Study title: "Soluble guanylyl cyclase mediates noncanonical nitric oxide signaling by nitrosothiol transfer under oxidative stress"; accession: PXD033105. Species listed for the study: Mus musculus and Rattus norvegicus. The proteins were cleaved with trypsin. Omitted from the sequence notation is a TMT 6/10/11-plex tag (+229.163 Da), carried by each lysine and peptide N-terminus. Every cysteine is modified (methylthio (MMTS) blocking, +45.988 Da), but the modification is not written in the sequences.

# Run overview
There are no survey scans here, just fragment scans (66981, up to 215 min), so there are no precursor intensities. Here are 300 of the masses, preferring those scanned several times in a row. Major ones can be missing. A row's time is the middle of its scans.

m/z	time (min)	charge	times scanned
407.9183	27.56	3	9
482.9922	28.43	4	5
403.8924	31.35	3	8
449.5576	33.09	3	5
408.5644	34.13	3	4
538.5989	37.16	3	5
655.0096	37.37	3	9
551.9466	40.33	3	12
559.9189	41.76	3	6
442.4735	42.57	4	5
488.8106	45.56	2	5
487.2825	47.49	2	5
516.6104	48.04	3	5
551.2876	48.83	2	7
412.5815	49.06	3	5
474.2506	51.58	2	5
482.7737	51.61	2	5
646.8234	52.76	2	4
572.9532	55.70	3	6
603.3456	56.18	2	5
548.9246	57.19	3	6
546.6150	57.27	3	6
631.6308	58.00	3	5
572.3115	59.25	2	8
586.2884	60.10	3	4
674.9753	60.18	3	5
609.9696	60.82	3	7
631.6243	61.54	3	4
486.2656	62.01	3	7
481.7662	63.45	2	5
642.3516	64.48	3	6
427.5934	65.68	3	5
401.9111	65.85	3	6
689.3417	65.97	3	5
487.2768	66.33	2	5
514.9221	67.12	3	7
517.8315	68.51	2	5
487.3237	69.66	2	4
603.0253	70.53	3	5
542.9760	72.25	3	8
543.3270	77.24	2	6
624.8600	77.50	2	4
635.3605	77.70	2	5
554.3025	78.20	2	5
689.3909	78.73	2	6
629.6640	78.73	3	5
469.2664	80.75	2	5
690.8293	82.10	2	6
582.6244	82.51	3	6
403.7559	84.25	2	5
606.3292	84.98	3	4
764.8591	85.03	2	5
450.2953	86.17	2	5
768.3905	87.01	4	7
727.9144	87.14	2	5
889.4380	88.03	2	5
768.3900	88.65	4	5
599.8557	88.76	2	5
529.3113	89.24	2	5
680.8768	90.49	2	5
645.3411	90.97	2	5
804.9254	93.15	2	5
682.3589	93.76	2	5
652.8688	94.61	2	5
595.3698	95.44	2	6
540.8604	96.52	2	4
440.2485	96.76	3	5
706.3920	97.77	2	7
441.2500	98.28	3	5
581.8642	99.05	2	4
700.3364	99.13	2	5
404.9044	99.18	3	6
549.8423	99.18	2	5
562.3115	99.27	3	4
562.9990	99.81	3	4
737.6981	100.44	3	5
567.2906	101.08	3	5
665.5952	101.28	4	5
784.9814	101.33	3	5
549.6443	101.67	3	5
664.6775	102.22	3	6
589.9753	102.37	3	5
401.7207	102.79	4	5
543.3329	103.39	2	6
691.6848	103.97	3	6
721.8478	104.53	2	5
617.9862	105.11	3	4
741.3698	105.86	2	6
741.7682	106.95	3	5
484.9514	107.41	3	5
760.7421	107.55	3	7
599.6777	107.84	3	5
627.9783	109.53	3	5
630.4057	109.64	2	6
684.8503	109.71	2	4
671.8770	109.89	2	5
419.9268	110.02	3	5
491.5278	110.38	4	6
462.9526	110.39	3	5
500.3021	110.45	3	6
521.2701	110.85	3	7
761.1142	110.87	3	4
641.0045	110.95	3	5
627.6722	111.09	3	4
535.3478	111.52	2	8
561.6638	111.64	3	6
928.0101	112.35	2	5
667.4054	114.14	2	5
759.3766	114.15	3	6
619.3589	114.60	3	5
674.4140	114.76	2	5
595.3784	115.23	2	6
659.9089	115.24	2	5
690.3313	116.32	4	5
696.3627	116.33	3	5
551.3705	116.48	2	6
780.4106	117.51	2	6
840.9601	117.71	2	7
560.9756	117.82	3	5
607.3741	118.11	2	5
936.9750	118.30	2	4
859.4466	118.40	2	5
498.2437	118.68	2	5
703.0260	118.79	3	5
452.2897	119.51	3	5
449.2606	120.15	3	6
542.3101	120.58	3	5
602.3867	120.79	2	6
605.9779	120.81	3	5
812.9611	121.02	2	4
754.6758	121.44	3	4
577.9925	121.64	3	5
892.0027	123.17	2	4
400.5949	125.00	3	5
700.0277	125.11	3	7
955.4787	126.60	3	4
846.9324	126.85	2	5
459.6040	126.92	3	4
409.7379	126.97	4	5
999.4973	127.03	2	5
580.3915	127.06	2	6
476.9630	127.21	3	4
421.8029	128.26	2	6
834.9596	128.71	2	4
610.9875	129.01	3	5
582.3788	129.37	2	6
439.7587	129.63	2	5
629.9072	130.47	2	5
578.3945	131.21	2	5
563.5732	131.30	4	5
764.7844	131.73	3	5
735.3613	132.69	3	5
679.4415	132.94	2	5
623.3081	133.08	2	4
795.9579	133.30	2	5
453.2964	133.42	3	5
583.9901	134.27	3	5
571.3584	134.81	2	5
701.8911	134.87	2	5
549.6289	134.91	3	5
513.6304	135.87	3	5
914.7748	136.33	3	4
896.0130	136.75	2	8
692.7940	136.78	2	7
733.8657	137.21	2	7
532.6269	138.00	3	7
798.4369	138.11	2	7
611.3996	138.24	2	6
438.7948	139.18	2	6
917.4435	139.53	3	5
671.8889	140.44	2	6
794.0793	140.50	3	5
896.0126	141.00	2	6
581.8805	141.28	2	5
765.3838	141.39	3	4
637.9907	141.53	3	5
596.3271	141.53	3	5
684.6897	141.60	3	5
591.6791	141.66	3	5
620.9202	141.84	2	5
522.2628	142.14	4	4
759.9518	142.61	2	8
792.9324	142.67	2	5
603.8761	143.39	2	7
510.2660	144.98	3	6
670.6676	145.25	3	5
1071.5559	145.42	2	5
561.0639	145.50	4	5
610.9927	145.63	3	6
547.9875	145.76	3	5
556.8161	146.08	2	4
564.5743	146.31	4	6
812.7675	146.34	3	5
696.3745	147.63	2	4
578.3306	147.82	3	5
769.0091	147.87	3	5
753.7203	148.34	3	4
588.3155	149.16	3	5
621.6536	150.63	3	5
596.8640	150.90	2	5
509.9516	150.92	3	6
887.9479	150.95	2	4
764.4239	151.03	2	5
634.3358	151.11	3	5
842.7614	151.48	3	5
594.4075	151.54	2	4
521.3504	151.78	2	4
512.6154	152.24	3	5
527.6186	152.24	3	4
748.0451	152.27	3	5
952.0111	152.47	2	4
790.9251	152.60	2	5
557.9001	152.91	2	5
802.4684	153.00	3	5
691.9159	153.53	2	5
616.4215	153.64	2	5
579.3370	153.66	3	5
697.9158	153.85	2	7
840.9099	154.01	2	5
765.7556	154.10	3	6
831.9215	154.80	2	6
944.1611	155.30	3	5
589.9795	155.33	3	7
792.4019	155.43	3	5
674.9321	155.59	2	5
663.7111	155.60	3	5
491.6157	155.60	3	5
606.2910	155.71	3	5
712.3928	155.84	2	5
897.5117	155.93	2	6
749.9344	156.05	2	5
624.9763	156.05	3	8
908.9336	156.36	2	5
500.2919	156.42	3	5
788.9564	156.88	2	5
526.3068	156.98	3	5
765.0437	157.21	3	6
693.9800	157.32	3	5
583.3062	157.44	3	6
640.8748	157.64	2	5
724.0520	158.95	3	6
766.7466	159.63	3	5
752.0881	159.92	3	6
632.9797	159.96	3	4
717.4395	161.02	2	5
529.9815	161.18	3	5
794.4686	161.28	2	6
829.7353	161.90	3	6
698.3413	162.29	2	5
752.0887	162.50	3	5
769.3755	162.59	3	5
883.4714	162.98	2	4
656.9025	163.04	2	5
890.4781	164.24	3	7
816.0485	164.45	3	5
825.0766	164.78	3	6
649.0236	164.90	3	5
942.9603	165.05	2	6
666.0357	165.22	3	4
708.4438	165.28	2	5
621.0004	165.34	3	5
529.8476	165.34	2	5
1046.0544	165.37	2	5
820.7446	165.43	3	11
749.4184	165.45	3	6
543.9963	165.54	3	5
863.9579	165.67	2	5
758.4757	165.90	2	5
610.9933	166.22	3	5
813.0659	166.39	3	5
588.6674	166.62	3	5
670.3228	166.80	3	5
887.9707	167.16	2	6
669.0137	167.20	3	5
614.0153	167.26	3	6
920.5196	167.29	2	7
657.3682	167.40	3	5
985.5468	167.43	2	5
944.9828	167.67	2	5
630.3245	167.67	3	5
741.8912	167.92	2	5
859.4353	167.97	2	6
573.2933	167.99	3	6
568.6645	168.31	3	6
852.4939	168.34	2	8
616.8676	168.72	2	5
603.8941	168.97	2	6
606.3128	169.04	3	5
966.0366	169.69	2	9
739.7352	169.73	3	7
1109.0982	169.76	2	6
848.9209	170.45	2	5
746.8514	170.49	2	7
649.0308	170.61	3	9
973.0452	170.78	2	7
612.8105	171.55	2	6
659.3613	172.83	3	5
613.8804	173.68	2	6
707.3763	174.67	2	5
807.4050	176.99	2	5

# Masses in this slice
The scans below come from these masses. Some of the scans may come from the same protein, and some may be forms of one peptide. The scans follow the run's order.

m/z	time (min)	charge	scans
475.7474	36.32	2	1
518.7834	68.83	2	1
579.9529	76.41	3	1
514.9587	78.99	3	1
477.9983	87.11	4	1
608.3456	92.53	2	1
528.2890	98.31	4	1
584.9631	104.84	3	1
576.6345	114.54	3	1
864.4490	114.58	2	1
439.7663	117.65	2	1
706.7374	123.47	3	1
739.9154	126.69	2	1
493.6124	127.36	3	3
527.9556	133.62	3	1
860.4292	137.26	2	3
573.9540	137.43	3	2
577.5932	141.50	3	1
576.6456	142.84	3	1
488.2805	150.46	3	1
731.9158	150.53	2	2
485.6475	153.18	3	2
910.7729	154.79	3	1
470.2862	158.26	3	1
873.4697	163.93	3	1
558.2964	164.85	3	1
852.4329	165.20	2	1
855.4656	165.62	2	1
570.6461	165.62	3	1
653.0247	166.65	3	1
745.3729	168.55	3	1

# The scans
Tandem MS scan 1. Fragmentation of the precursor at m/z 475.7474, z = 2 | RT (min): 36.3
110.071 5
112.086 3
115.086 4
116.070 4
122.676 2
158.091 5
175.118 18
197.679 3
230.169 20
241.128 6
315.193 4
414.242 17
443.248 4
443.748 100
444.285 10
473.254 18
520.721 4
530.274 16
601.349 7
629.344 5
Candidate: GADGVM(ox)R
Match confidence: 0.98
Source protein: Phosphatidylinositol-binding clathrin assembly protein (Picalm, O55012, Rattus norvegicus) (or a close relative)
What each peak is: imm R-NH3 at 112.086 | y1-NH3 at 158.091 | y1 at 175.118 | whole tag at 230.169 | precursor-CH4SO^2 at 443.748 | b3 at 473.254 | b4 at 530.274 | a5 at 601.349 | b5 at 629.344

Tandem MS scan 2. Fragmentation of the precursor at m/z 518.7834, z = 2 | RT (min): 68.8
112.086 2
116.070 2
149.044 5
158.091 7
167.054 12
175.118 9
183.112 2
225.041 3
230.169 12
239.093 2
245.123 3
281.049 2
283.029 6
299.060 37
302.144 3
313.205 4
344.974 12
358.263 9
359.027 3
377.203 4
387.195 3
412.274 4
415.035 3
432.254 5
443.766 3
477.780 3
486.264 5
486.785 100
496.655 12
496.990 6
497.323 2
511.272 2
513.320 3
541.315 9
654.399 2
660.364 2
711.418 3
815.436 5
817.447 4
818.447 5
Candidate: M(ox)VEIGSR
Match confidence: 0.90
Source protein: Nucleolar transcription factor 1 (Ubtf, P25977, Rattus norvegicus)
What each peak is: imm R-NH3 at 112.086 | y1-NH3 at 158.091 | y1 at 175.118 | whole tag at 230.169 | y2-NH3 at 245.123 | y3-NH3 at 302.144 | b1 at 377.203 | b2-CH4SO at 412.274 | y4 at 432.254 | precursor-CH4SO^2 at 486.785 | b3-CH4SO at 541.315 | b4-CH4SO at 654.399 | y6 at 660.364

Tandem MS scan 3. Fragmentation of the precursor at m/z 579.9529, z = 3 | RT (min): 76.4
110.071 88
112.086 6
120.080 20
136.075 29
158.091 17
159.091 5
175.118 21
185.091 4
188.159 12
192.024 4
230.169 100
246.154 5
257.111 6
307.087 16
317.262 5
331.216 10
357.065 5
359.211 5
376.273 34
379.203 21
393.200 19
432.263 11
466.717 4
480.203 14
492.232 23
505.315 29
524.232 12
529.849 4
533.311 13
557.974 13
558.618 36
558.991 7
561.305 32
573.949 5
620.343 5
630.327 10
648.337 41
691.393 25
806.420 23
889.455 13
Candidate: TTESHM(ox)DWEK
Match confidence: 0.99
Source protein: Nucleolar transcription factor 1 (Ubtf, P25977, Rattus norvegicus)
What each peak is: imm H at 110.071 | imm W at 159.091 | whole tag at 230.169 | b1 at 331.216 | y1 at 376.273 | b5^2 at 393.200 | b2 at 432.263 | b6^2 at 466.717 | y2 at 505.315 | b7^2 at 524.232 | a3 at 533.311 | precursor-CH4SO^3 at 558.618 | b3 at 561.305 | precursor-H2O^3 at 573.949 | a4 at 620.343 | b4-H2O at 630.327 | b4 at 648.337 | y3 at 691.393 | y4 at 806.420 | y5-CH4SO at 889.455

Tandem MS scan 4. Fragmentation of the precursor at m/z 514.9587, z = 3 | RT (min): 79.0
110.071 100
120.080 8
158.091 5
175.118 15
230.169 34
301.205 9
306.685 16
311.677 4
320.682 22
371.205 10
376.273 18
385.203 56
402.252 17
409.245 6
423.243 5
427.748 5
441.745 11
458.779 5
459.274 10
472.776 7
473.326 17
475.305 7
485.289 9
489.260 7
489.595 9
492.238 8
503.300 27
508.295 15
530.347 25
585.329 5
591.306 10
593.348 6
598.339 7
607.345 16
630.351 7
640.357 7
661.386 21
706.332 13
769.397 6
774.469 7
Candidate: ATTHEIMGPK
Match confidence: 0.99
Source protein: Phosphatidylinositol-binding clathrin assembly protein (Picalm, O55012, Rattus norvegicus)
What each peak is: imm H at 110.071 | whole tag at 230.169 | b1 at 301.205 | b4-H2O^2 at 311.677 | b4^2 at 320.682 | y1 at 376.273 | b5^2 at 385.203 | b2 at 402.252 | b6^2 at 441.745 | y2 at 473.326 | a3 at 475.305 | b3-H2O at 485.289 | b3 at 503.300 | y3 at 530.347 | b4 at 640.357 | y4 at 661.386 | b5 at 769.397 | y5 at 774.469

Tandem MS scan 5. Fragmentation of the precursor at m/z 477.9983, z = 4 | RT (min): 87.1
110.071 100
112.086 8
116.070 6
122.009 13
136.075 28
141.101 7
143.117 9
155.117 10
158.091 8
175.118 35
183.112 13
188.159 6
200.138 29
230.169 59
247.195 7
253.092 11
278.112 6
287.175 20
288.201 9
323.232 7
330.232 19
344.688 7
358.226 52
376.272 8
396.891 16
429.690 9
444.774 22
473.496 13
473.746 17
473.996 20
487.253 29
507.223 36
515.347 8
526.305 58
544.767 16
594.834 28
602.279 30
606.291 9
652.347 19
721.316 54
Candidate: QCVDHYNEIKR
Match confidence: 0.99
Source protein: NADH dehydrogenase [ubiquinone] 1 alpha subcomplex subunit 10, mitochondrial (Ndufa10, Q561S0, Rattus norvegicus)
What each peak is: imm H at 110.071 | imm R-NH3 at 112.086 | imm Y at 136.075 | y1-NH3 at 158.091 | y1 at 175.118 | whole tag at 230.169 | internal-DH at 253.092 | internal-YN at 278.112 | y3^2 at 323.232 | a1 at 330.232 | b1 at 358.226 | y7^3 at 396.891 | b5^2 at 429.690 | y5^2 at 444.774 | precursor-H2O^4 at 473.496 | precursor-NH3^4 at 473.746 | precursor-NH3^4+i at 473.996 | b2 at 507.223 | y2-NH3 at 515.347 | y6^2 at 526.305 | y7^2 at 594.834 | b3 at 606.291 | y8^2 at 652.347 | b4 at 721.316

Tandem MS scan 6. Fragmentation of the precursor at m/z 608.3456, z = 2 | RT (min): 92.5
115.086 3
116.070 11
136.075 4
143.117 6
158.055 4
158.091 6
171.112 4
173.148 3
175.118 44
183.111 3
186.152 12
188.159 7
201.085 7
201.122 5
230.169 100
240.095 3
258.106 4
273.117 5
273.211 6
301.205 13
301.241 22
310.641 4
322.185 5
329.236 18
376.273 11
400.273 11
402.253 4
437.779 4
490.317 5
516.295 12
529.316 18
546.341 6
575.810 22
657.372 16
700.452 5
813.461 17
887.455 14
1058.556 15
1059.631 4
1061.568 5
Candidate: VAEQVGIDR
Match confidence: 0.99
Source protein: Phosphatidylinositol-binding clathrin assembly protein (Picalm, O55012, Rattus norvegicus)
What each peak is: y1-NH3 at 158.091 | y1 at 175.118 | whole tag at 230.169 | y2-NH3 at 273.117 | a1 at 301.241 | b1 at 329.236 | b2 at 400.273 | b3 at 529.316 | b4 at 657.372 | b6 at 813.461 | y8 at 887.455

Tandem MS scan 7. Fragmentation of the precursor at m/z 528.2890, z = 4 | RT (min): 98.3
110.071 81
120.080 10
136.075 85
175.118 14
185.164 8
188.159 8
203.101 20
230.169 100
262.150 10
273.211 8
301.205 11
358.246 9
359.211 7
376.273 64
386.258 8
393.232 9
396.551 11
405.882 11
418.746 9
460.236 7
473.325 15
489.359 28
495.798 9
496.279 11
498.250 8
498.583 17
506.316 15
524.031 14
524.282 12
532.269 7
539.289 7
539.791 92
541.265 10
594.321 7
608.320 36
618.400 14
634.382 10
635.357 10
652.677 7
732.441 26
Candidate: KQCVDHYNEIK
Match confidence: 0.99
Source protein: NADH dehydrogenase [ubiquinone] 1 alpha subcomplex subunit 10, mitochondrial (Ndufa10, Q561S0, Rattus norvegicus)
What each peak is: imm H at 110.071 | imm Y at 136.075 | whole tag at 230.169 | b2^2 at 358.246 | y1 at 376.273 | b6^3 at 405.882 | b7^3 at 460.236 | y2 at 489.359 | b8^3 at 498.250 | precursor-NH3^4 at 524.031 | precursor-NH3^4+i at 524.282 | b5^2 at 539.791 | b9^3 at 541.265 | b6^2 at 608.320 | y3 at 618.400 | y4 at 732.441

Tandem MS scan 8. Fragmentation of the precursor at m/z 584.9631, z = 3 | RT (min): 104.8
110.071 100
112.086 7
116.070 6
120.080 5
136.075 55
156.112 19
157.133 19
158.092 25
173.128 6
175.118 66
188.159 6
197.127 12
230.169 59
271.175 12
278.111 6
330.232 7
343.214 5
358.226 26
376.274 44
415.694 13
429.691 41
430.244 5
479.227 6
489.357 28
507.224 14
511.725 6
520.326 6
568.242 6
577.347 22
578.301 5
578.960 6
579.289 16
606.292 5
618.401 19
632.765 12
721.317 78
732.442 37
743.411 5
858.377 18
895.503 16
Compared with scan 5, the neutral mass is about 156.10 Da lighter. Shared peaks include scan 5's b1, b2, b3, b4 and b5^2.
Candidate: QCVDHYNEIK
Match confidence: 0.99
Source protein: NADH dehydrogenase [ubiquinone] 1 alpha subcomplex subunit 10, mitochondrial (Ndufa10, Q561S0, Rattus norvegicus)
What each peak is: imm H at 110.071 | imm Y at 136.075 | whole tag at 230.169 | internal-YN at 278.111 | a1 at 330.232 | b1 at 358.226 | y1 at 376.274 | b5^2 at 429.691 | a2 at 479.227 | y2 at 489.357 | b2 at 507.224 | b7^2 at 568.242 | a3 at 578.301 | precursor-H2O^3 at 578.960 | precursor-NH3^3 at 579.289 | b3 at 606.292 | y3 at 618.401 | b8^2 at 632.765 | b4 at 721.317 | y4 at 732.442 | b5 at 858.377 | y5 at 895.503

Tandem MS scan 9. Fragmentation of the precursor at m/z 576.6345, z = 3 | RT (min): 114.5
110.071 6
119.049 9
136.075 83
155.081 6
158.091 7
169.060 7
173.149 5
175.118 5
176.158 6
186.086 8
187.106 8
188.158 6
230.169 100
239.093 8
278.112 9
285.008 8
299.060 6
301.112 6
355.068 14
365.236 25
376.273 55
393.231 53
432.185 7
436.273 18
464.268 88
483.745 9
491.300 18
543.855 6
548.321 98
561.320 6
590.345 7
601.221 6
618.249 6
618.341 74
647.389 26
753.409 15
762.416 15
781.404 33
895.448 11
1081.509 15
Candidate: YAPGYNADVGDK
Match confidence: 0.99
Source protein: NADH dehydrogenase [ubiquinone] 1 alpha subcomplex subunit 10, mitochondrial (Ndufa10, Q561S0, Rattus norvegicus)
What each peak is: imm Y at 136.075 | internal-PG at 155.081 | internal-NA-CO at 158.091 | internal-NA at 186.086 | whole tag at 230.169 | internal-YN at 278.112 | internal-NAD at 301.112 | a1 at 365.236 | y1 at 376.273 | b1 at 393.231 | internal-PGYN at 432.185 | a2 at 436.273 | b2 at 464.268 | y2 at 491.300 | y3 at 548.321 | b3 at 561.320 | a4 at 590.345 | internal-PGYNAD at 618.249 | b4 at 618.341 | y4 at 647.389 | a5 at 753.409 | y5 at 762.416 | b5 at 781.404 | b6 at 895.448 | b8 at 1081.509

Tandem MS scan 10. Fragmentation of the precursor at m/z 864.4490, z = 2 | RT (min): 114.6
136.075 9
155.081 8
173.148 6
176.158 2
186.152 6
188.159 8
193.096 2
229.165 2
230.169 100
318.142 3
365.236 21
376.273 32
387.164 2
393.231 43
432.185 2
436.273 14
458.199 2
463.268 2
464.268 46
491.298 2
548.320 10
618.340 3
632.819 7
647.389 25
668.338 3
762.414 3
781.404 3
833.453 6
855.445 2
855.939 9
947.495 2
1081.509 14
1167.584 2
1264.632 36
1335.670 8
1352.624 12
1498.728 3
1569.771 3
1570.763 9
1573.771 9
Same neutral mass as scan 9, in a different charge state and at about the same time. Shared peaks include scan 9's b4, b5, b8, y1, y2, y3, y4 and y5.
Candidate: YAPGYNADVGDK
Match confidence: 0.99
Source protein: NADH dehydrogenase [ubiquinone] 1 alpha subcomplex subunit 10, mitochondrial (Ndufa10, Q561S0, Rattus norvegicus)
What each peak is: imm Y at 136.075 | internal-PG at 155.081 | whole tag at 230.169 | internal-PGY at 318.142 | a1 at 365.236 | y1 at 376.273 | b1 at 393.231 | internal-PGYN at 432.185 | a2 at 436.273 | b2 at 464.268 | y2 at 491.298 | y3 at 548.320 | b4 at 618.340 | y10^2 at 632.819 | y4 at 647.389 | y11^2 at 668.338 | y5 at 762.414 | b5 at 781.404 | y6 at 833.453 | precursor-H2O^2 at 855.445 | precursor-NH3^2 at 855.939 | y7 at 947.495 | b8 at 1081.509 | y9 at 1167.584 | y10 at 1264.632 | y11 at 1335.670 | b11 at 1352.624

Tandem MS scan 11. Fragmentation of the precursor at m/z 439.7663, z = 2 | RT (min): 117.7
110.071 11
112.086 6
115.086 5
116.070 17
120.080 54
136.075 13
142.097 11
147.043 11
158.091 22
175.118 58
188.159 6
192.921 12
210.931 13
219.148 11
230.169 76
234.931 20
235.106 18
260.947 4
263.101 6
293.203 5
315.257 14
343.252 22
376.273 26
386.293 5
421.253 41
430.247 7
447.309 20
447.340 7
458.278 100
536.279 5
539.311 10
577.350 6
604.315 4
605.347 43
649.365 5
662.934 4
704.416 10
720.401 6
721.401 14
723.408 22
Candidate: unknown

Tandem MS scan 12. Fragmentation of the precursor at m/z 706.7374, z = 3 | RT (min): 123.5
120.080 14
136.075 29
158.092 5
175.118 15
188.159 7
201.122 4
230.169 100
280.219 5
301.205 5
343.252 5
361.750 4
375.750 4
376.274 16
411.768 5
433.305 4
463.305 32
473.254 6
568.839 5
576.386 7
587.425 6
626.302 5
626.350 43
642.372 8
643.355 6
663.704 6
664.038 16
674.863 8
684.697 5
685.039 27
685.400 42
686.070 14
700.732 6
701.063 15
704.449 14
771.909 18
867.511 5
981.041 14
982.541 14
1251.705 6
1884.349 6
Candidate: KYAVTDDYQLSK
Match confidence: 0.99
Source protein: MAP kinase-activated protein kinase 3 (Mapkapk3, Q66H84, Rattus norvegicus)
What each peak is: imm Y at 136.075 | whole tag at 230.169 | b2^2 at 375.750 | y1 at 376.274 | y2 at 463.305 | b6^2 at 568.839 | y3 at 576.386 | b1 at 587.425 | b7^2 at 626.350 | precursor-H2O^3 at 700.732 | precursor-NH3^3 at 701.063 | y4 at 704.449 | b9^2 at 771.909 | y5 at 867.511 | y6 at 982.541 | b7 at 1251.705

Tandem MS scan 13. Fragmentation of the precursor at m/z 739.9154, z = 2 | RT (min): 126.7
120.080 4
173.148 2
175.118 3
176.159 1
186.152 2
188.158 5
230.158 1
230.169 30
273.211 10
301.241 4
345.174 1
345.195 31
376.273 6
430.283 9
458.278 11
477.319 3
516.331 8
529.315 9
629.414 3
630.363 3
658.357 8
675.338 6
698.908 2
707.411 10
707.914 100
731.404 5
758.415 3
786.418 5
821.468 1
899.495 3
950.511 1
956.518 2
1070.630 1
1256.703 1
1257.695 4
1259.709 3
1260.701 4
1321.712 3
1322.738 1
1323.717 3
Candidate: DIAEQLGM(ox)K
Match confidence: 0.99
Source protein: NADH dehydrogenase [ubiquinone] 1 alpha subcomplex subunit 10, mitochondrial (Ndufa10, Q561S0, Rattus norvegicus)
What each peak is: whole tag at 230.169 | b1 at 345.195 | y1 at 376.273 | a2 at 430.283 | b2 at 458.278 | y3-CH4SO at 516.331 | b3 at 529.315 | y4-CH4SO at 629.414 | a4 at 630.363 | b4 at 658.357 | precursor-CH4SO^2 at 707.914 | precursor-NH3^2 at 731.404 | a5 at 758.415 | b5 at 786.418 | y5 at 821.468 | b6 at 899.495 | y6 at 950.511 | b7 at 956.518 | y8-CH4SO at 1070.630

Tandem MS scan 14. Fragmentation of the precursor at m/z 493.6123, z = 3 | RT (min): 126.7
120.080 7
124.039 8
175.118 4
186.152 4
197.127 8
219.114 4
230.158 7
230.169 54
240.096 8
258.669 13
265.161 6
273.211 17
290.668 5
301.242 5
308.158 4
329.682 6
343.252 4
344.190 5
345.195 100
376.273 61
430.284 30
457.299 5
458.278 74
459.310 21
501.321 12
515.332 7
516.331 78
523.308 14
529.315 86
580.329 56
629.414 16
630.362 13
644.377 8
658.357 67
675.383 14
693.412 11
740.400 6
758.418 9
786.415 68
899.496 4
Same neutral mass as scan 13, in a different charge state and at about the same time. Recurring here: scan 13's b1, b2, b3, b4, b5, b6 and y1.
Candidate: DIAEQLGM(ox)K
Match confidence: 0.99
Source protein: NADH dehydrogenase [ubiquinone] 1 alpha subcomplex subunit 10, mitochondrial (Ndufa10, Q561S0, Rattus norvegicus)
What each peak is: whole tag at 230.169 | y3-CH4SO^2 at 258.669 | y3^2 at 290.668 | b1 at 345.195 | y1 at 376.273 | a2 at 430.284 | b2 at 458.278 | y2-CH4SO at 459.310 | a3 at 501.321 | y3-CH4SO at 516.331 | y2 at 523.308 | b3 at 529.315 | y3 at 580.329 | y4-CH4SO at 629.414 | a4 at 630.362 | b4 at 658.357 | y4 at 693.412 | a5 at 758.418 | b5 at 786.415 | b6 at 899.496

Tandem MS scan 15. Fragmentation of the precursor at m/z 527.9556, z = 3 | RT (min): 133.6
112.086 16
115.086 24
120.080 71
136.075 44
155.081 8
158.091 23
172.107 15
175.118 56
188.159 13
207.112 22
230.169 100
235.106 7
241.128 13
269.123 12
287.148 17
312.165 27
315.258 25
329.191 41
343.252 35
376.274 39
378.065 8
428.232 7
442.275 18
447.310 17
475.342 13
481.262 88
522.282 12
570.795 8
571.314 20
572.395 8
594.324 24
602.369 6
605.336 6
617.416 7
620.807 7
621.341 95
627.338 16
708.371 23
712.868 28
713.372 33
Candidate: IYDSFRELPGR
Match confidence: 0.99
Source protein: NADH dehydrogenase [ubiquinone] 1 alpha subcomplex subunit 10, mitochondrial (Ndufa10, Q561S0, Rattus norvegicus)
What each peak is: imm R-NH3 at 112.086 | imm F at 120.080 | imm Y at 136.075 | internal-PG at 155.081 | y1-NH3 at 158.091 | y1 at 175.118 | internal-SF-CO at 207.112 | whole tag at 230.169 | internal-SF at 235.106 | y3-NH3 at 312.165 | a1 at 315.258 | y3 at 329.191 | b1 at 343.252 | y4 at 442.275 | y8^2 at 481.262 | precursor-NH3^3 at 522.282 | b7^2 at 570.795 | y5 at 571.314 | b3 at 621.341 | b8^2 at 627.338 | b4 at 708.371

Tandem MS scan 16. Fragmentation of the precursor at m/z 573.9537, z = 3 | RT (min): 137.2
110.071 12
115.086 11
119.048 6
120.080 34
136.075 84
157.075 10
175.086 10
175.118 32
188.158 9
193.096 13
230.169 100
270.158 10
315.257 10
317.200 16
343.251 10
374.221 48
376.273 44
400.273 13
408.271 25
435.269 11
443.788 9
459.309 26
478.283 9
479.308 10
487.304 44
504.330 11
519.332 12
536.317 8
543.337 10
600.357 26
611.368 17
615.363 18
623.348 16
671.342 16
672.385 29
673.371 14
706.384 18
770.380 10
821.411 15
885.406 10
Candidate: SGLQGYDM(ox)STFIR
Match confidence: 0.99
Source protein: Phosphatidylinositol-binding clathrin assembly protein (Picalm, O55012, Rattus norvegicus)
What each peak is: imm F at 120.080 | imm Y at 136.075 | y1 at 175.118 | whole tag at 230.169 | b1 at 317.200 | b2 at 374.221 | y3 at 435.269 | a3 at 459.309 | b3 at 487.304 | y4 at 536.317 | b4 at 615.363 | y5 at 623.348 | b5 at 672.385 | y6-CH4SO at 706.384 | y6 at 770.380 | y7-CH4SO at 821.411 | y7 at 885.406

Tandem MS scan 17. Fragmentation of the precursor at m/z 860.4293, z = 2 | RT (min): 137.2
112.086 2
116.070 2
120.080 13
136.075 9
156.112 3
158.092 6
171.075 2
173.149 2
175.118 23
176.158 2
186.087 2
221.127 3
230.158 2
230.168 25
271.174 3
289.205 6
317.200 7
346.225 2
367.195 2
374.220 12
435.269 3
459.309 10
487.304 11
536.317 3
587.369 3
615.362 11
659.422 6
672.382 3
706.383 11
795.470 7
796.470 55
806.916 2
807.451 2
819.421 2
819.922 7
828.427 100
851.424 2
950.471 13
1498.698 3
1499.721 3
Same neutral mass as scan 16, in a different charge state and at about the same time. Recurring here: that scan's b1, b2, b3, b4, b5, y1, y3 and y4.
Candidate: SGLQGYDM(ox)STFIR
Match confidence: 0.99
Source protein: Phosphatidylinositol-binding clathrin assembly protein (Picalm, O55012, Rattus norvegicus)
What each peak is: imm R-NH3 at 112.086 | imm F at 120.080 | imm Y at 136.075 | y1-NH3 at 158.092 | y1 at 175.118 | whole tag at 230.168 | y2-NH3 at 271.174 | a1 at 289.205 | b1 at 317.200 | a2 at 346.225 | b2 at 374.220 | y3 at 435.269 | a3 at 459.309 | b3 at 487.304 | y4 at 536.317 | a4 at 587.369 | b4 at 615.362 | b5 at 672.382 | y6-CH4SO at 706.383 | precursor-CH4SO^2 at 828.427 | precursor-H2O^2 at 851.424 | b7 at 950.471

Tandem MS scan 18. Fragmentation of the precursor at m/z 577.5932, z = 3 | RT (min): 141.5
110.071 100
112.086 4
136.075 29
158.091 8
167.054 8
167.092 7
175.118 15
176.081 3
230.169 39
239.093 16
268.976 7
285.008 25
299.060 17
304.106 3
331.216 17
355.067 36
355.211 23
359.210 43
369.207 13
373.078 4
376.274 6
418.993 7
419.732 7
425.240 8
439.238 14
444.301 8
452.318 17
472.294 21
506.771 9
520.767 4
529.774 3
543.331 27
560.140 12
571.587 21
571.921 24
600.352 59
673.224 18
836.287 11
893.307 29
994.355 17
Candidate: ELAGHTGYLSCCR
Match confidence: 0.99
Source protein: Guanine nucleotide-binding protein G(I)/G(S)/G(T) subunit beta-1 (Gnb1, P54311, Rattus norvegicus)
What each peak is: imm H at 110.071 | imm R-NH3 at 112.086 | imm Y at 136.075 | y1-NH3 at 158.091 | y1 at 175.118 | whole tag at 230.169 | a1 at 331.216 | b1 at 359.210 | b5^2 at 369.207 | b6^2 at 419.732 | b7-H2O^2 at 439.238 | a2 at 444.301 | b2 at 472.294 | b8-H2O^2 at 520.767 | b8^2 at 529.774 | b3 at 543.331 | y4 at 560.140 | precursor-H2O^3 at 571.587 | precursor-NH3^3 at 571.921 | b4 at 600.352 | y5 at 673.224 | y6 at 836.287 | y7 at 893.307 | y8 at 994.355

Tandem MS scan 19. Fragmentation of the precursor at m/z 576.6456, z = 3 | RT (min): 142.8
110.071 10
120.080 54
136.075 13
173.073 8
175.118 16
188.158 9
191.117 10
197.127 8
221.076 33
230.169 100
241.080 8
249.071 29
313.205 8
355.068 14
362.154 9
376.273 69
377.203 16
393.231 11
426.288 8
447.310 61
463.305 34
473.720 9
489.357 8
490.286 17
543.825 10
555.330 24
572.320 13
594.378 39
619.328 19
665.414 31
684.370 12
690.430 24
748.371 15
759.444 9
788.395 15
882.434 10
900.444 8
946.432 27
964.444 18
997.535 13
Candidate: M(ox)LEEESVAFAK
Match confidence: 0.99
Source protein: Septin-10 (Septin10, Q5PQK1, Rattus norvegicus)
What each peak is: imm F at 120.080 | whole tag at 230.169 | y1 at 376.273 | b1 at 377.203 | b2-CH4SO at 426.288 | y2 at 447.310 | b2 at 490.286 | b3-CH4SO at 555.330 | y3 at 594.378 | b3 at 619.328 | y4 at 665.414 | b4-CH4SO at 684.370 | b4 at 748.371 | b6-CH4SO at 900.444 | b6-H2O at 946.432 | b6 at 964.444

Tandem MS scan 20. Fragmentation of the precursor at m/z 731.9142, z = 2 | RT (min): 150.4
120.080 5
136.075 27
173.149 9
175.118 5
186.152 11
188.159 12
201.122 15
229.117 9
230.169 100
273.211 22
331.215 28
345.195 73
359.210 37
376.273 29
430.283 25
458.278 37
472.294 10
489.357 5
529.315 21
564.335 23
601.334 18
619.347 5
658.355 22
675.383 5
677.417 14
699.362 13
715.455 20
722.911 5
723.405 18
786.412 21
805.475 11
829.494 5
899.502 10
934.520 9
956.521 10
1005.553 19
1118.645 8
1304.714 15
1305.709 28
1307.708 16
Against scan 14, the neutral mass is about 16.00 Da lighter. The peaks in common include that scan's b1, b2, b3, b4, b5, b6 and y1. Moved by the same mass: scan 14's y3 to 564.335, y4 to 677.417.
Candidate: DIAEQLGMK
Match confidence: 0.99
Source protein: NADH dehydrogenase [ubiquinone] 1 alpha subcomplex subunit 10, mitochondrial (Ndufa10, Q561S0, Rattus norvegicus)
What each peak is: whole tag at 230.169 | b1 at 345.195 | y1 at 376.273 | a2 at 430.283 | b2 at 458.278 | b3 at 529.315 | y3 at 564.335 | b4 at 658.355 | y4 at 677.417 | precursor-H2O^2 at 722.911 | precursor-NH3^2 at 723.405 | b5 at 786.412 | y5 at 805.475 | b6 at 899.502 | y6 at 934.520 | b7 at 956.521 | y7 at 1005.553 | y8 at 1118.645

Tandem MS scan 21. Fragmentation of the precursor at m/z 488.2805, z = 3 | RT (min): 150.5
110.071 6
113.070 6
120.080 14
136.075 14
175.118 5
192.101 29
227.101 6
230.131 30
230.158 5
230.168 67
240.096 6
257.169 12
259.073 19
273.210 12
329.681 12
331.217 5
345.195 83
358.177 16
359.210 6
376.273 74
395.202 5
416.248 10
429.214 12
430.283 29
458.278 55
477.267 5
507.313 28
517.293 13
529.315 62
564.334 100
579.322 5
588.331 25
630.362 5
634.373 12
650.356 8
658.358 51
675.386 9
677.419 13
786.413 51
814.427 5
Same neutral mass as scan 20, at another charge and at about the same time. Shared peaks include that scan's b1, b2, b3, b4, b5, y1, y3 and y4.
Candidate: DIAEQLGMK
Match confidence: 0.99
Source protein: NADH dehydrogenase [ubiquinone] 1 alpha subcomplex subunit 10, mitochondrial (Ndufa10, Q561S0, Rattus norvegicus)
What each peak is: whole tag at 230.168 | b1 at 345.195 | y1 at 376.273 | a2 at 430.283 | b2 at 458.278 | y2 at 507.313 | b3 at 529.315 | y3 at 564.334 | a4 at 630.362 | b4 at 658.358 | y4 at 677.419 | b5 at 786.413

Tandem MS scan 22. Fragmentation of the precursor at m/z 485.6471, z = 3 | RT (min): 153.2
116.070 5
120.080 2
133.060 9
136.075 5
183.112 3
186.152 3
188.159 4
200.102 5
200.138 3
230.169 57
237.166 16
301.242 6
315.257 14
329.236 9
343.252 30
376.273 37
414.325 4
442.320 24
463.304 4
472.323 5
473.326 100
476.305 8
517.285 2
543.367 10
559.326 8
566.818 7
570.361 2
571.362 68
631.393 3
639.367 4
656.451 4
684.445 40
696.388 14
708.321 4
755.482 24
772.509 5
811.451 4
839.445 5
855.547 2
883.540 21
Candidate: LVEIAQVPK
Match confidence: 0.99
Source protein: UTP--glucose-1-phosphate uridylyltransferase (Ugp2, Q91ZJ5, Mus musculus)
What each peak is: internal-AQ at 200.102 | whole tag at 230.169 | y2^2 at 237.166 | a1 at 315.257 | b1 at 343.252 | y1 at 376.273 | a2 at 414.325 | b2 at 442.320 | y2 at 473.326 | a3 at 543.367 | b3 at 571.362 | a4 at 656.451 | b4 at 684.445 | b5 at 755.482 | a6 at 855.547 | b6 at 883.540

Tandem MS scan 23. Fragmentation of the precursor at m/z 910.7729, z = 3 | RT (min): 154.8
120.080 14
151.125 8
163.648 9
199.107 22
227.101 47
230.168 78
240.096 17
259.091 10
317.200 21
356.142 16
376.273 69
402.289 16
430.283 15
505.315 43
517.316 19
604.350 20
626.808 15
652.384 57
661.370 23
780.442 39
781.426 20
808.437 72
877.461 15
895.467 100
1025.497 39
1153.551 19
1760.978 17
Candidate: SLSSGFSPEEAQQQDEEFEK
Match confidence: 0.99
Source protein: Tankyrase 1 binding protein 1 (Tnks1bp1, D3ZF26, Rattus norvegicus)
What each peak is: imm F at 120.080 | internal-PE-CO at 199.107 | internal-PE at 227.101 | whole tag at 230.168 | internal-EE at 259.091 | b1 at 317.200 | internal-PEE at 356.142 | y1 at 376.273 | a2 at 402.289 | b2 at 430.283 | y2 at 505.315 | b3 at 517.316 | b4 at 604.350 | y3 at 652.384 | b5 at 661.370 | a6 at 780.442 | y4 at 781.426 | b6 at 808.437 | b7-H2O at 877.461 | b7 at 895.467 | y6 at 1025.497 | y7 at 1153.551

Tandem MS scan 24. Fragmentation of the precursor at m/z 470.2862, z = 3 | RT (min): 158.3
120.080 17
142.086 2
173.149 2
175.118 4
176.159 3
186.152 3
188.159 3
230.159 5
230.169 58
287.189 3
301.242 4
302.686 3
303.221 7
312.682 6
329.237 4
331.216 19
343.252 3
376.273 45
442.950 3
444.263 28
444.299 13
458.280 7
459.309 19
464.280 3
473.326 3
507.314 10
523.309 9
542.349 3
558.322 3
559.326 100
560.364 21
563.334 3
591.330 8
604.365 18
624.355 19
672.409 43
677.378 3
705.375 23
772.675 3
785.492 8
Candidate: TLDLLTM(ox)K
Match confidence: 0.99
Source protein: Septin-10 (Septin10, Q5PQK1, Rattus norvegicus)
What each peak is: whole tag at 230.169 | a1 at 303.221 | y3^2 at 312.682 | b1 at 331.216 | y1 at 376.273 | b2 at 444.299 | y2-CH4SO at 459.309 | precursor-H2O^3 at 464.280 | y2 at 523.309 | b3 at 559.326 | y3 at 624.355 | b4 at 672.409 | b5 at 785.492

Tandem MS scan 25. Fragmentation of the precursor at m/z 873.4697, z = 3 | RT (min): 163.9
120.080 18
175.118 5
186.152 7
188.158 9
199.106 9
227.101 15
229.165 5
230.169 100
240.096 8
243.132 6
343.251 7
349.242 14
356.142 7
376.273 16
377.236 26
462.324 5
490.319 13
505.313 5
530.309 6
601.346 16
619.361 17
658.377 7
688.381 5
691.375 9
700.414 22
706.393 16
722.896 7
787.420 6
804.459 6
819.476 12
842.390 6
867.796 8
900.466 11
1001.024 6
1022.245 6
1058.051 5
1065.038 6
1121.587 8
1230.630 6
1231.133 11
Candidate: FLESLPEEEQQRVLGEEK
Match confidence: 0.99
Source protein: Nucleolar transcription factor 1 (Ubtf, P25977, Rattus norvegicus)
What each peak is: imm F at 120.080 | internal-PE-CO at 199.106 | internal-PE at 227.101 | whole tag at 230.169 | internal-LE at 243.132 | a1 at 349.242 | internal-PEE at 356.142 | y1 at 376.273 | b1 at 377.236 | a2 at 462.324 | b2 at 490.319 | y2 at 505.313 | b3-H2O at 601.346 | b3 at 619.361 | y9^2 at 658.377 | b4-H2O at 688.381 | y4 at 691.375 | b4 at 706.393 | y10^2 at 722.896 | y11^2 at 787.420 | y5 at 804.459 | b5 at 819.476 | precursor-NH3^3 at 867.796 | y13^2 at 900.466 | y16^2 at 1065.038 | y17^2 at 1121.587

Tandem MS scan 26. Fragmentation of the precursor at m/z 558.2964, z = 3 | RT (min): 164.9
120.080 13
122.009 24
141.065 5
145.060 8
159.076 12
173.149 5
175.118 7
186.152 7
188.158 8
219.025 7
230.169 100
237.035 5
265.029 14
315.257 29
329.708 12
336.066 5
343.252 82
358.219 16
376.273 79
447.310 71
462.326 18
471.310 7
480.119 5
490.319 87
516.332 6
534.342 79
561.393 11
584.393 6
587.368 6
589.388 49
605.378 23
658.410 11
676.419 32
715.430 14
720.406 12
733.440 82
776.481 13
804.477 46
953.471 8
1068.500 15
Candidate: LFVSGACDASAK
Match confidence: 0.99
Source protein: Guanine nucleotide-binding protein G(I)/G(S)/G(T) subunit beta-1 (Gnb1, P54311, Rattus norvegicus)
What each peak is: imm F at 120.080 | internal-AS-H2O at 141.065 | internal-SG at 145.060 | internal-AS at 159.076 | whole tag at 230.169 | internal-CD-CO at 237.035 | internal-CD at 265.029 | a1 at 315.257 | internal-ACD at 336.066 | b1 at 343.252 | y1 at 376.273 | y2 at 447.310 | a2 at 462.326 | b2 at 490.319 | y3-H2O at 516.332 | y3 at 534.342 | a3 at 561.393 | y4-H2O at 587.368 | b3 at 589.388 | y4 at 605.378 | b4-H2O at 658.410 | b4 at 676.419 | b5-H2O at 715.430 | y5 at 720.406 | b5 at 733.440 | a6 at 776.481 | b6 at 804.477 | b7 at 953.471 | b8 at 1068.500

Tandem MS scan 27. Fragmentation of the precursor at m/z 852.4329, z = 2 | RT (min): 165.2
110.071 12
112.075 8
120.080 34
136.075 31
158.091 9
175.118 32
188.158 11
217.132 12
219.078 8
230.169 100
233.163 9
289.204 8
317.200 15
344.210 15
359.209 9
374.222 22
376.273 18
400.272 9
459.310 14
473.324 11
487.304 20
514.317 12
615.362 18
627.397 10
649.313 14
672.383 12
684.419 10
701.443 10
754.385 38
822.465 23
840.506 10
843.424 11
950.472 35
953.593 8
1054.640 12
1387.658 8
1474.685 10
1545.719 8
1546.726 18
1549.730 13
Compared with scan 16, this peptide measures about 15.99 Da lighter. Recurring here: that scan's b1, b2, b3, b4, b5 and y1. Shifted by that mass: that scan's y6 to 754.385.
Candidate: SGLQGYDMSTFIR
Match confidence: 0.99
Source protein: Phosphatidylinositol-binding clathrin assembly protein (Picalm, O55012, Rattus norvegicus)
What each peak is: imm F at 120.080 | imm Y at 136.075 | y1-NH3 at 158.091 | y1 at 175.118 | internal-MS at 219.078 | whole tag at 230.169 | a1 at 289.204 | b1 at 317.200 | b2 at 374.222 | a3 at 459.310 | b3 at 487.304 | b4 at 615.362 | b5 at 672.383 | y6 at 754.385 | precursor-H2O^2 at 843.424 | b7 at 950.472 | y12 at 1387.658

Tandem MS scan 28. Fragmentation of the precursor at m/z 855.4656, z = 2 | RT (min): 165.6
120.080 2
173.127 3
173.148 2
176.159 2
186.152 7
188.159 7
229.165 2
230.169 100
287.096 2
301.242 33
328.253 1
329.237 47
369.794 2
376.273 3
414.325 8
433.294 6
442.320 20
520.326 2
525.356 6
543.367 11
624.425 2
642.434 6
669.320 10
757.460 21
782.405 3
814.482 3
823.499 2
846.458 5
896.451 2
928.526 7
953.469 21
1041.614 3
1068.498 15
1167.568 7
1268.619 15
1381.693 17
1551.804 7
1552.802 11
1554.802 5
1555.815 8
Candidate: VITVDGNICSGK
Match confidence: 0.99
Source protein: NADH dehydrogenase [ubiquinone] 1 alpha subcomplex subunit 10, mitochondrial (Ndufa10, Q561S0, Rattus norvegicus)
What each peak is: whole tag at 230.169 | internal-DGN at 287.096 | a1 at 301.242 | b1 at 329.237 | y1 at 376.273 | a2 at 414.325 | y2 at 433.294 | b2 at 442.320 | y3 at 520.326 | b3-H2O at 525.356 | b3 at 543.367 | b4-H2O at 624.425 | b4 at 642.434 | y4 at 669.320 | b5 at 757.460 | y5 at 782.405 | b6 at 814.482 | precursor-H2O^2 at 846.458 | y6 at 896.451 | b7 at 928.526 | y7 at 953.469 | b8 at 1041.614 | y8 at 1068.498 | y9 at 1167.568 | y10 at 1268.619 | y11 at 1381.693

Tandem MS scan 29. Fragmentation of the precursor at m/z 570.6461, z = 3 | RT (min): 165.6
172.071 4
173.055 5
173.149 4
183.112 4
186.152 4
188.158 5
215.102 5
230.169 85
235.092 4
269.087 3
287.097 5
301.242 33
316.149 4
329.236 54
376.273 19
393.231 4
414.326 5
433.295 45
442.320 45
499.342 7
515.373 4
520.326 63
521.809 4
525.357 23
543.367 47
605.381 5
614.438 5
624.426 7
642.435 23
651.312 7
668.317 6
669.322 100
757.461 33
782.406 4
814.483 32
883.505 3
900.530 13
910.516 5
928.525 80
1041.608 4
The same neutral mass as scan 28, at another charge and at about the same time. Recurring here: scan 28's b6, b7, b8, y1, y2, y3, y4 and y5.
Candidate: VITVDGNICSGK
Match confidence: 0.99
Source protein: NADH dehydrogenase [ubiquinone] 1 alpha subcomplex subunit 10, mitochondrial (Ndufa10, Q561S0, Rattus norvegicus)
What each peak is: internal-GN at 172.071 | internal-DG at 173.055 | internal-VD at 215.102 | whole tag at 230.169 | internal-DGN at 287.097 | a1 at 301.242 | internal-TVD at 316.149 | b1 at 329.236 | y1 at 376.273 | a2 at 414.326 | y2 at 433.295 | b2 at 442.320 | a3 at 515.373 | y3 at 520.326 | b3-H2O at 525.357 | b3 at 543.367 | a4 at 614.438 | b4-H2O at 624.426 | b4 at 642.435 | y4-H2O at 651.312 | y4 at 669.322 | b5 at 757.461 | y5 at 782.406 | b6 at 814.483 | a7 at 900.530 | b7-H2O at 910.516 | b7 at 928.525 | b8 at 1041.608

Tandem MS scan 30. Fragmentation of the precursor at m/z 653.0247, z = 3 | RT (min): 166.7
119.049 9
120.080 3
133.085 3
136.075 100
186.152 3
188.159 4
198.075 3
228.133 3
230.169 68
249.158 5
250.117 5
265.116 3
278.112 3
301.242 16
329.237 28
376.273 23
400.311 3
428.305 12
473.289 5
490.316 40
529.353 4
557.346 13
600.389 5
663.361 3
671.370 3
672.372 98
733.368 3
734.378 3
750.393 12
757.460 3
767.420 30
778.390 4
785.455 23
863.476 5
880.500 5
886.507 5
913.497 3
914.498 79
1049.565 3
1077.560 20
Candidate: VVEDIEYLNYNK
Match confidence: 0.99
Source protein: NADH dehydrogenase [ubiquinone] 1 alpha subcomplex subunit 10, mitochondrial (Ndufa10, Q561S0, Rattus norvegicus)
What each peak is: imm Y at 136.075 | internal-LN at 228.133 | whole tag at 230.169 | internal-NY-CO at 250.117 | internal-NY at 278.112 | a1 at 301.242 | b1 at 329.237 | y1 at 376.273 | a2 at 400.311 | b2 at 428.305 | y2-NH3 at 473.289 | y2 at 490.316 | a3 at 529.353 | b3 at 557.346 | b4 at 672.372 | y4-NH3 at 750.393 | a5 at 757.460 | y4 at 767.420 | b5 at 785.455 | y5-NH3 at 863.476 | y5 at 880.500 | a6 at 886.507 | b6 at 914.498 | a7 at 1049.565 | b7 at 1077.560

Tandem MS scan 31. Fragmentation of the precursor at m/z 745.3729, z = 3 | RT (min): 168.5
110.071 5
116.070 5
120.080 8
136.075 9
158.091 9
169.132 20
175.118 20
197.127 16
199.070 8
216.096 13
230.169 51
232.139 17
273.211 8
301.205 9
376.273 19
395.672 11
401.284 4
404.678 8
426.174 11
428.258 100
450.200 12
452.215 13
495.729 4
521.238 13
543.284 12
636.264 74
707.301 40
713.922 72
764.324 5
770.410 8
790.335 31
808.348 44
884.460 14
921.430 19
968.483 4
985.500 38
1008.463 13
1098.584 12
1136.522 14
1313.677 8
Candidate: ACADATLSQITNNIDPVGR
Match confidence: 0.99
Source protein: Guanine nucleotide-binding protein G(I)/G(S)/G(T) subunit beta-1 (Gnb1, P54311, Rattus norvegicus)
What each peak is: y1-NH3 at 158.091 | internal-PV-CO at 169.132 | y1 at 175.118 | internal-PV at 197.127 | internal-SQ at 216.096 | whole tag at 230.169 | y2 at 232.139 | a1 at 273.211 | b1 at 301.205 | y4 at 428.258 | b2 at 450.200 | b3 at 521.238 | y5 at 543.284 | b4 at 636.264 | b5 at 707.301 | y7 at 770.410 | b6-H2O at 790.335 | b6 at 808.348 | y8 at 884.460 | b7 at 921.430 | y9 at 985.500 | b8 at 1008.463 | y10 at 1098.584 | b9 at 1136.522 | y12 at 1313.677

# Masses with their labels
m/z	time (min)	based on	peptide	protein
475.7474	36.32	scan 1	GADGVM(ox)R	Picalm (or a close relative)
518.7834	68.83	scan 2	M(ox)VEIGSR	Ubtf
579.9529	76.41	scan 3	TTESHM(ox)DWEK	Ubtf
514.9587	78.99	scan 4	ATTHEIMGPK	Picalm
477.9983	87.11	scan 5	QCVDHYNEIKR	Ndufa10
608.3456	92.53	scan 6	VAEQVGIDR	Picalm
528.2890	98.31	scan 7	KQCVDHYNEIK	Ndufa10
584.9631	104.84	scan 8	QCVDHYNEIK	Ndufa10
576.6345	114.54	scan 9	YAPGYNADVGDK	Ndufa10
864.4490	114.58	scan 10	YAPGYNADVGDK	Ndufa10
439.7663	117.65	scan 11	not assigned	-
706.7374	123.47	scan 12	KYAVTDDYQLSK	Mapkapk3
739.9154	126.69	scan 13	DIAEQLGM(ox)K	Ndufa10
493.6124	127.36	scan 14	DIAEQLGM(ox)K	Ndufa10
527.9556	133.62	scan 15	IYDSFRELPGR	Ndufa10
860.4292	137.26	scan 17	SGLQGYDM(ox)STFIR	Picalm
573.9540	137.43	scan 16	SGLQGYDM(ox)STFIR	Picalm
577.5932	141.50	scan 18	ELAGHTGYLSCCR	Gnb1
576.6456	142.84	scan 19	M(ox)LEEESVAFAK	Septin10
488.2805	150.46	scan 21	DIAEQLGMK	Ndufa10
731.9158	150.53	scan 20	DIAEQLGMK	Ndufa10
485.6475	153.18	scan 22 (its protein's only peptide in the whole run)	LVEIAQVPK	Ugp2 (rests on one peptide)
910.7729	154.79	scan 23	SLSSGFSPEEAQQQDEEFEK	Tnks1bp1
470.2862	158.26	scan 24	TLDLLTM(ox)K	Septin10
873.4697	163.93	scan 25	FLESLPEEEQQRVLGEEK	Ubtf
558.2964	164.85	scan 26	LFVSGACDASAK	Gnb1
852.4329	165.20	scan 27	SGLQGYDMSTFIR	Picalm
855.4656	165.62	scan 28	VITVDGNICSGK	Ndufa10
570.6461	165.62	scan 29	VITVDGNICSGK	Ndufa10
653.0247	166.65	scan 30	VVEDIEYLNYNK	Ndufa10
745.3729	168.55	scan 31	ACADATLSQITNNIDPVGR	Gnb1

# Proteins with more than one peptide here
- Scans 1, 4, 6, 16, 17 and 27: 4 peptides of Phosphatidylinositol-binding clathrin assembly protein (Picalm, O55012, Rattus norvegicus). These scans cover residues 29-38, 113-125, 151-157 and 253-261 of its 640 residues. 1 of the peptides could also come from a close relative.
- Scans 2, 3 and 25: 3 peptides of Nucleolar transcription factor 1 (Ubtf, P25977, Rattus norvegicus). These scans cover residues 48-57, 361-378 and 597-603 of its 764 residues.
- Scans 5, 7, 8, 9, 10, 13, 14, 15, 20, 21, 28, 29 and 30: 8 peptides of NADH dehydrogenase [ubiquinone] 1 alpha subcomplex subunit 10, mitochondrial (Ndufa10, Q561S0, Rattus norvegicus). These scans cover residues 59-70, 76-84, 181-192, 269-280, 327-337 and 339-350 of its 355 residues.
- Scans 18, 26 and 31: 3 peptides of Guanine nucleotide-binding protein G(I)/G(S)/G(T) subunit beta-1 (Gnb1, P54311, Rattus norvegicus). These scans cover residues 24-42, 138-150 and 198-209 of its 340 residues.
- Scans 19 and 24: 2 peptides of Septin-10 (Septin10, Q5PQK1, Rattus norvegicus). These scans cover residues 165-172 and 389-399 of its 456 residues.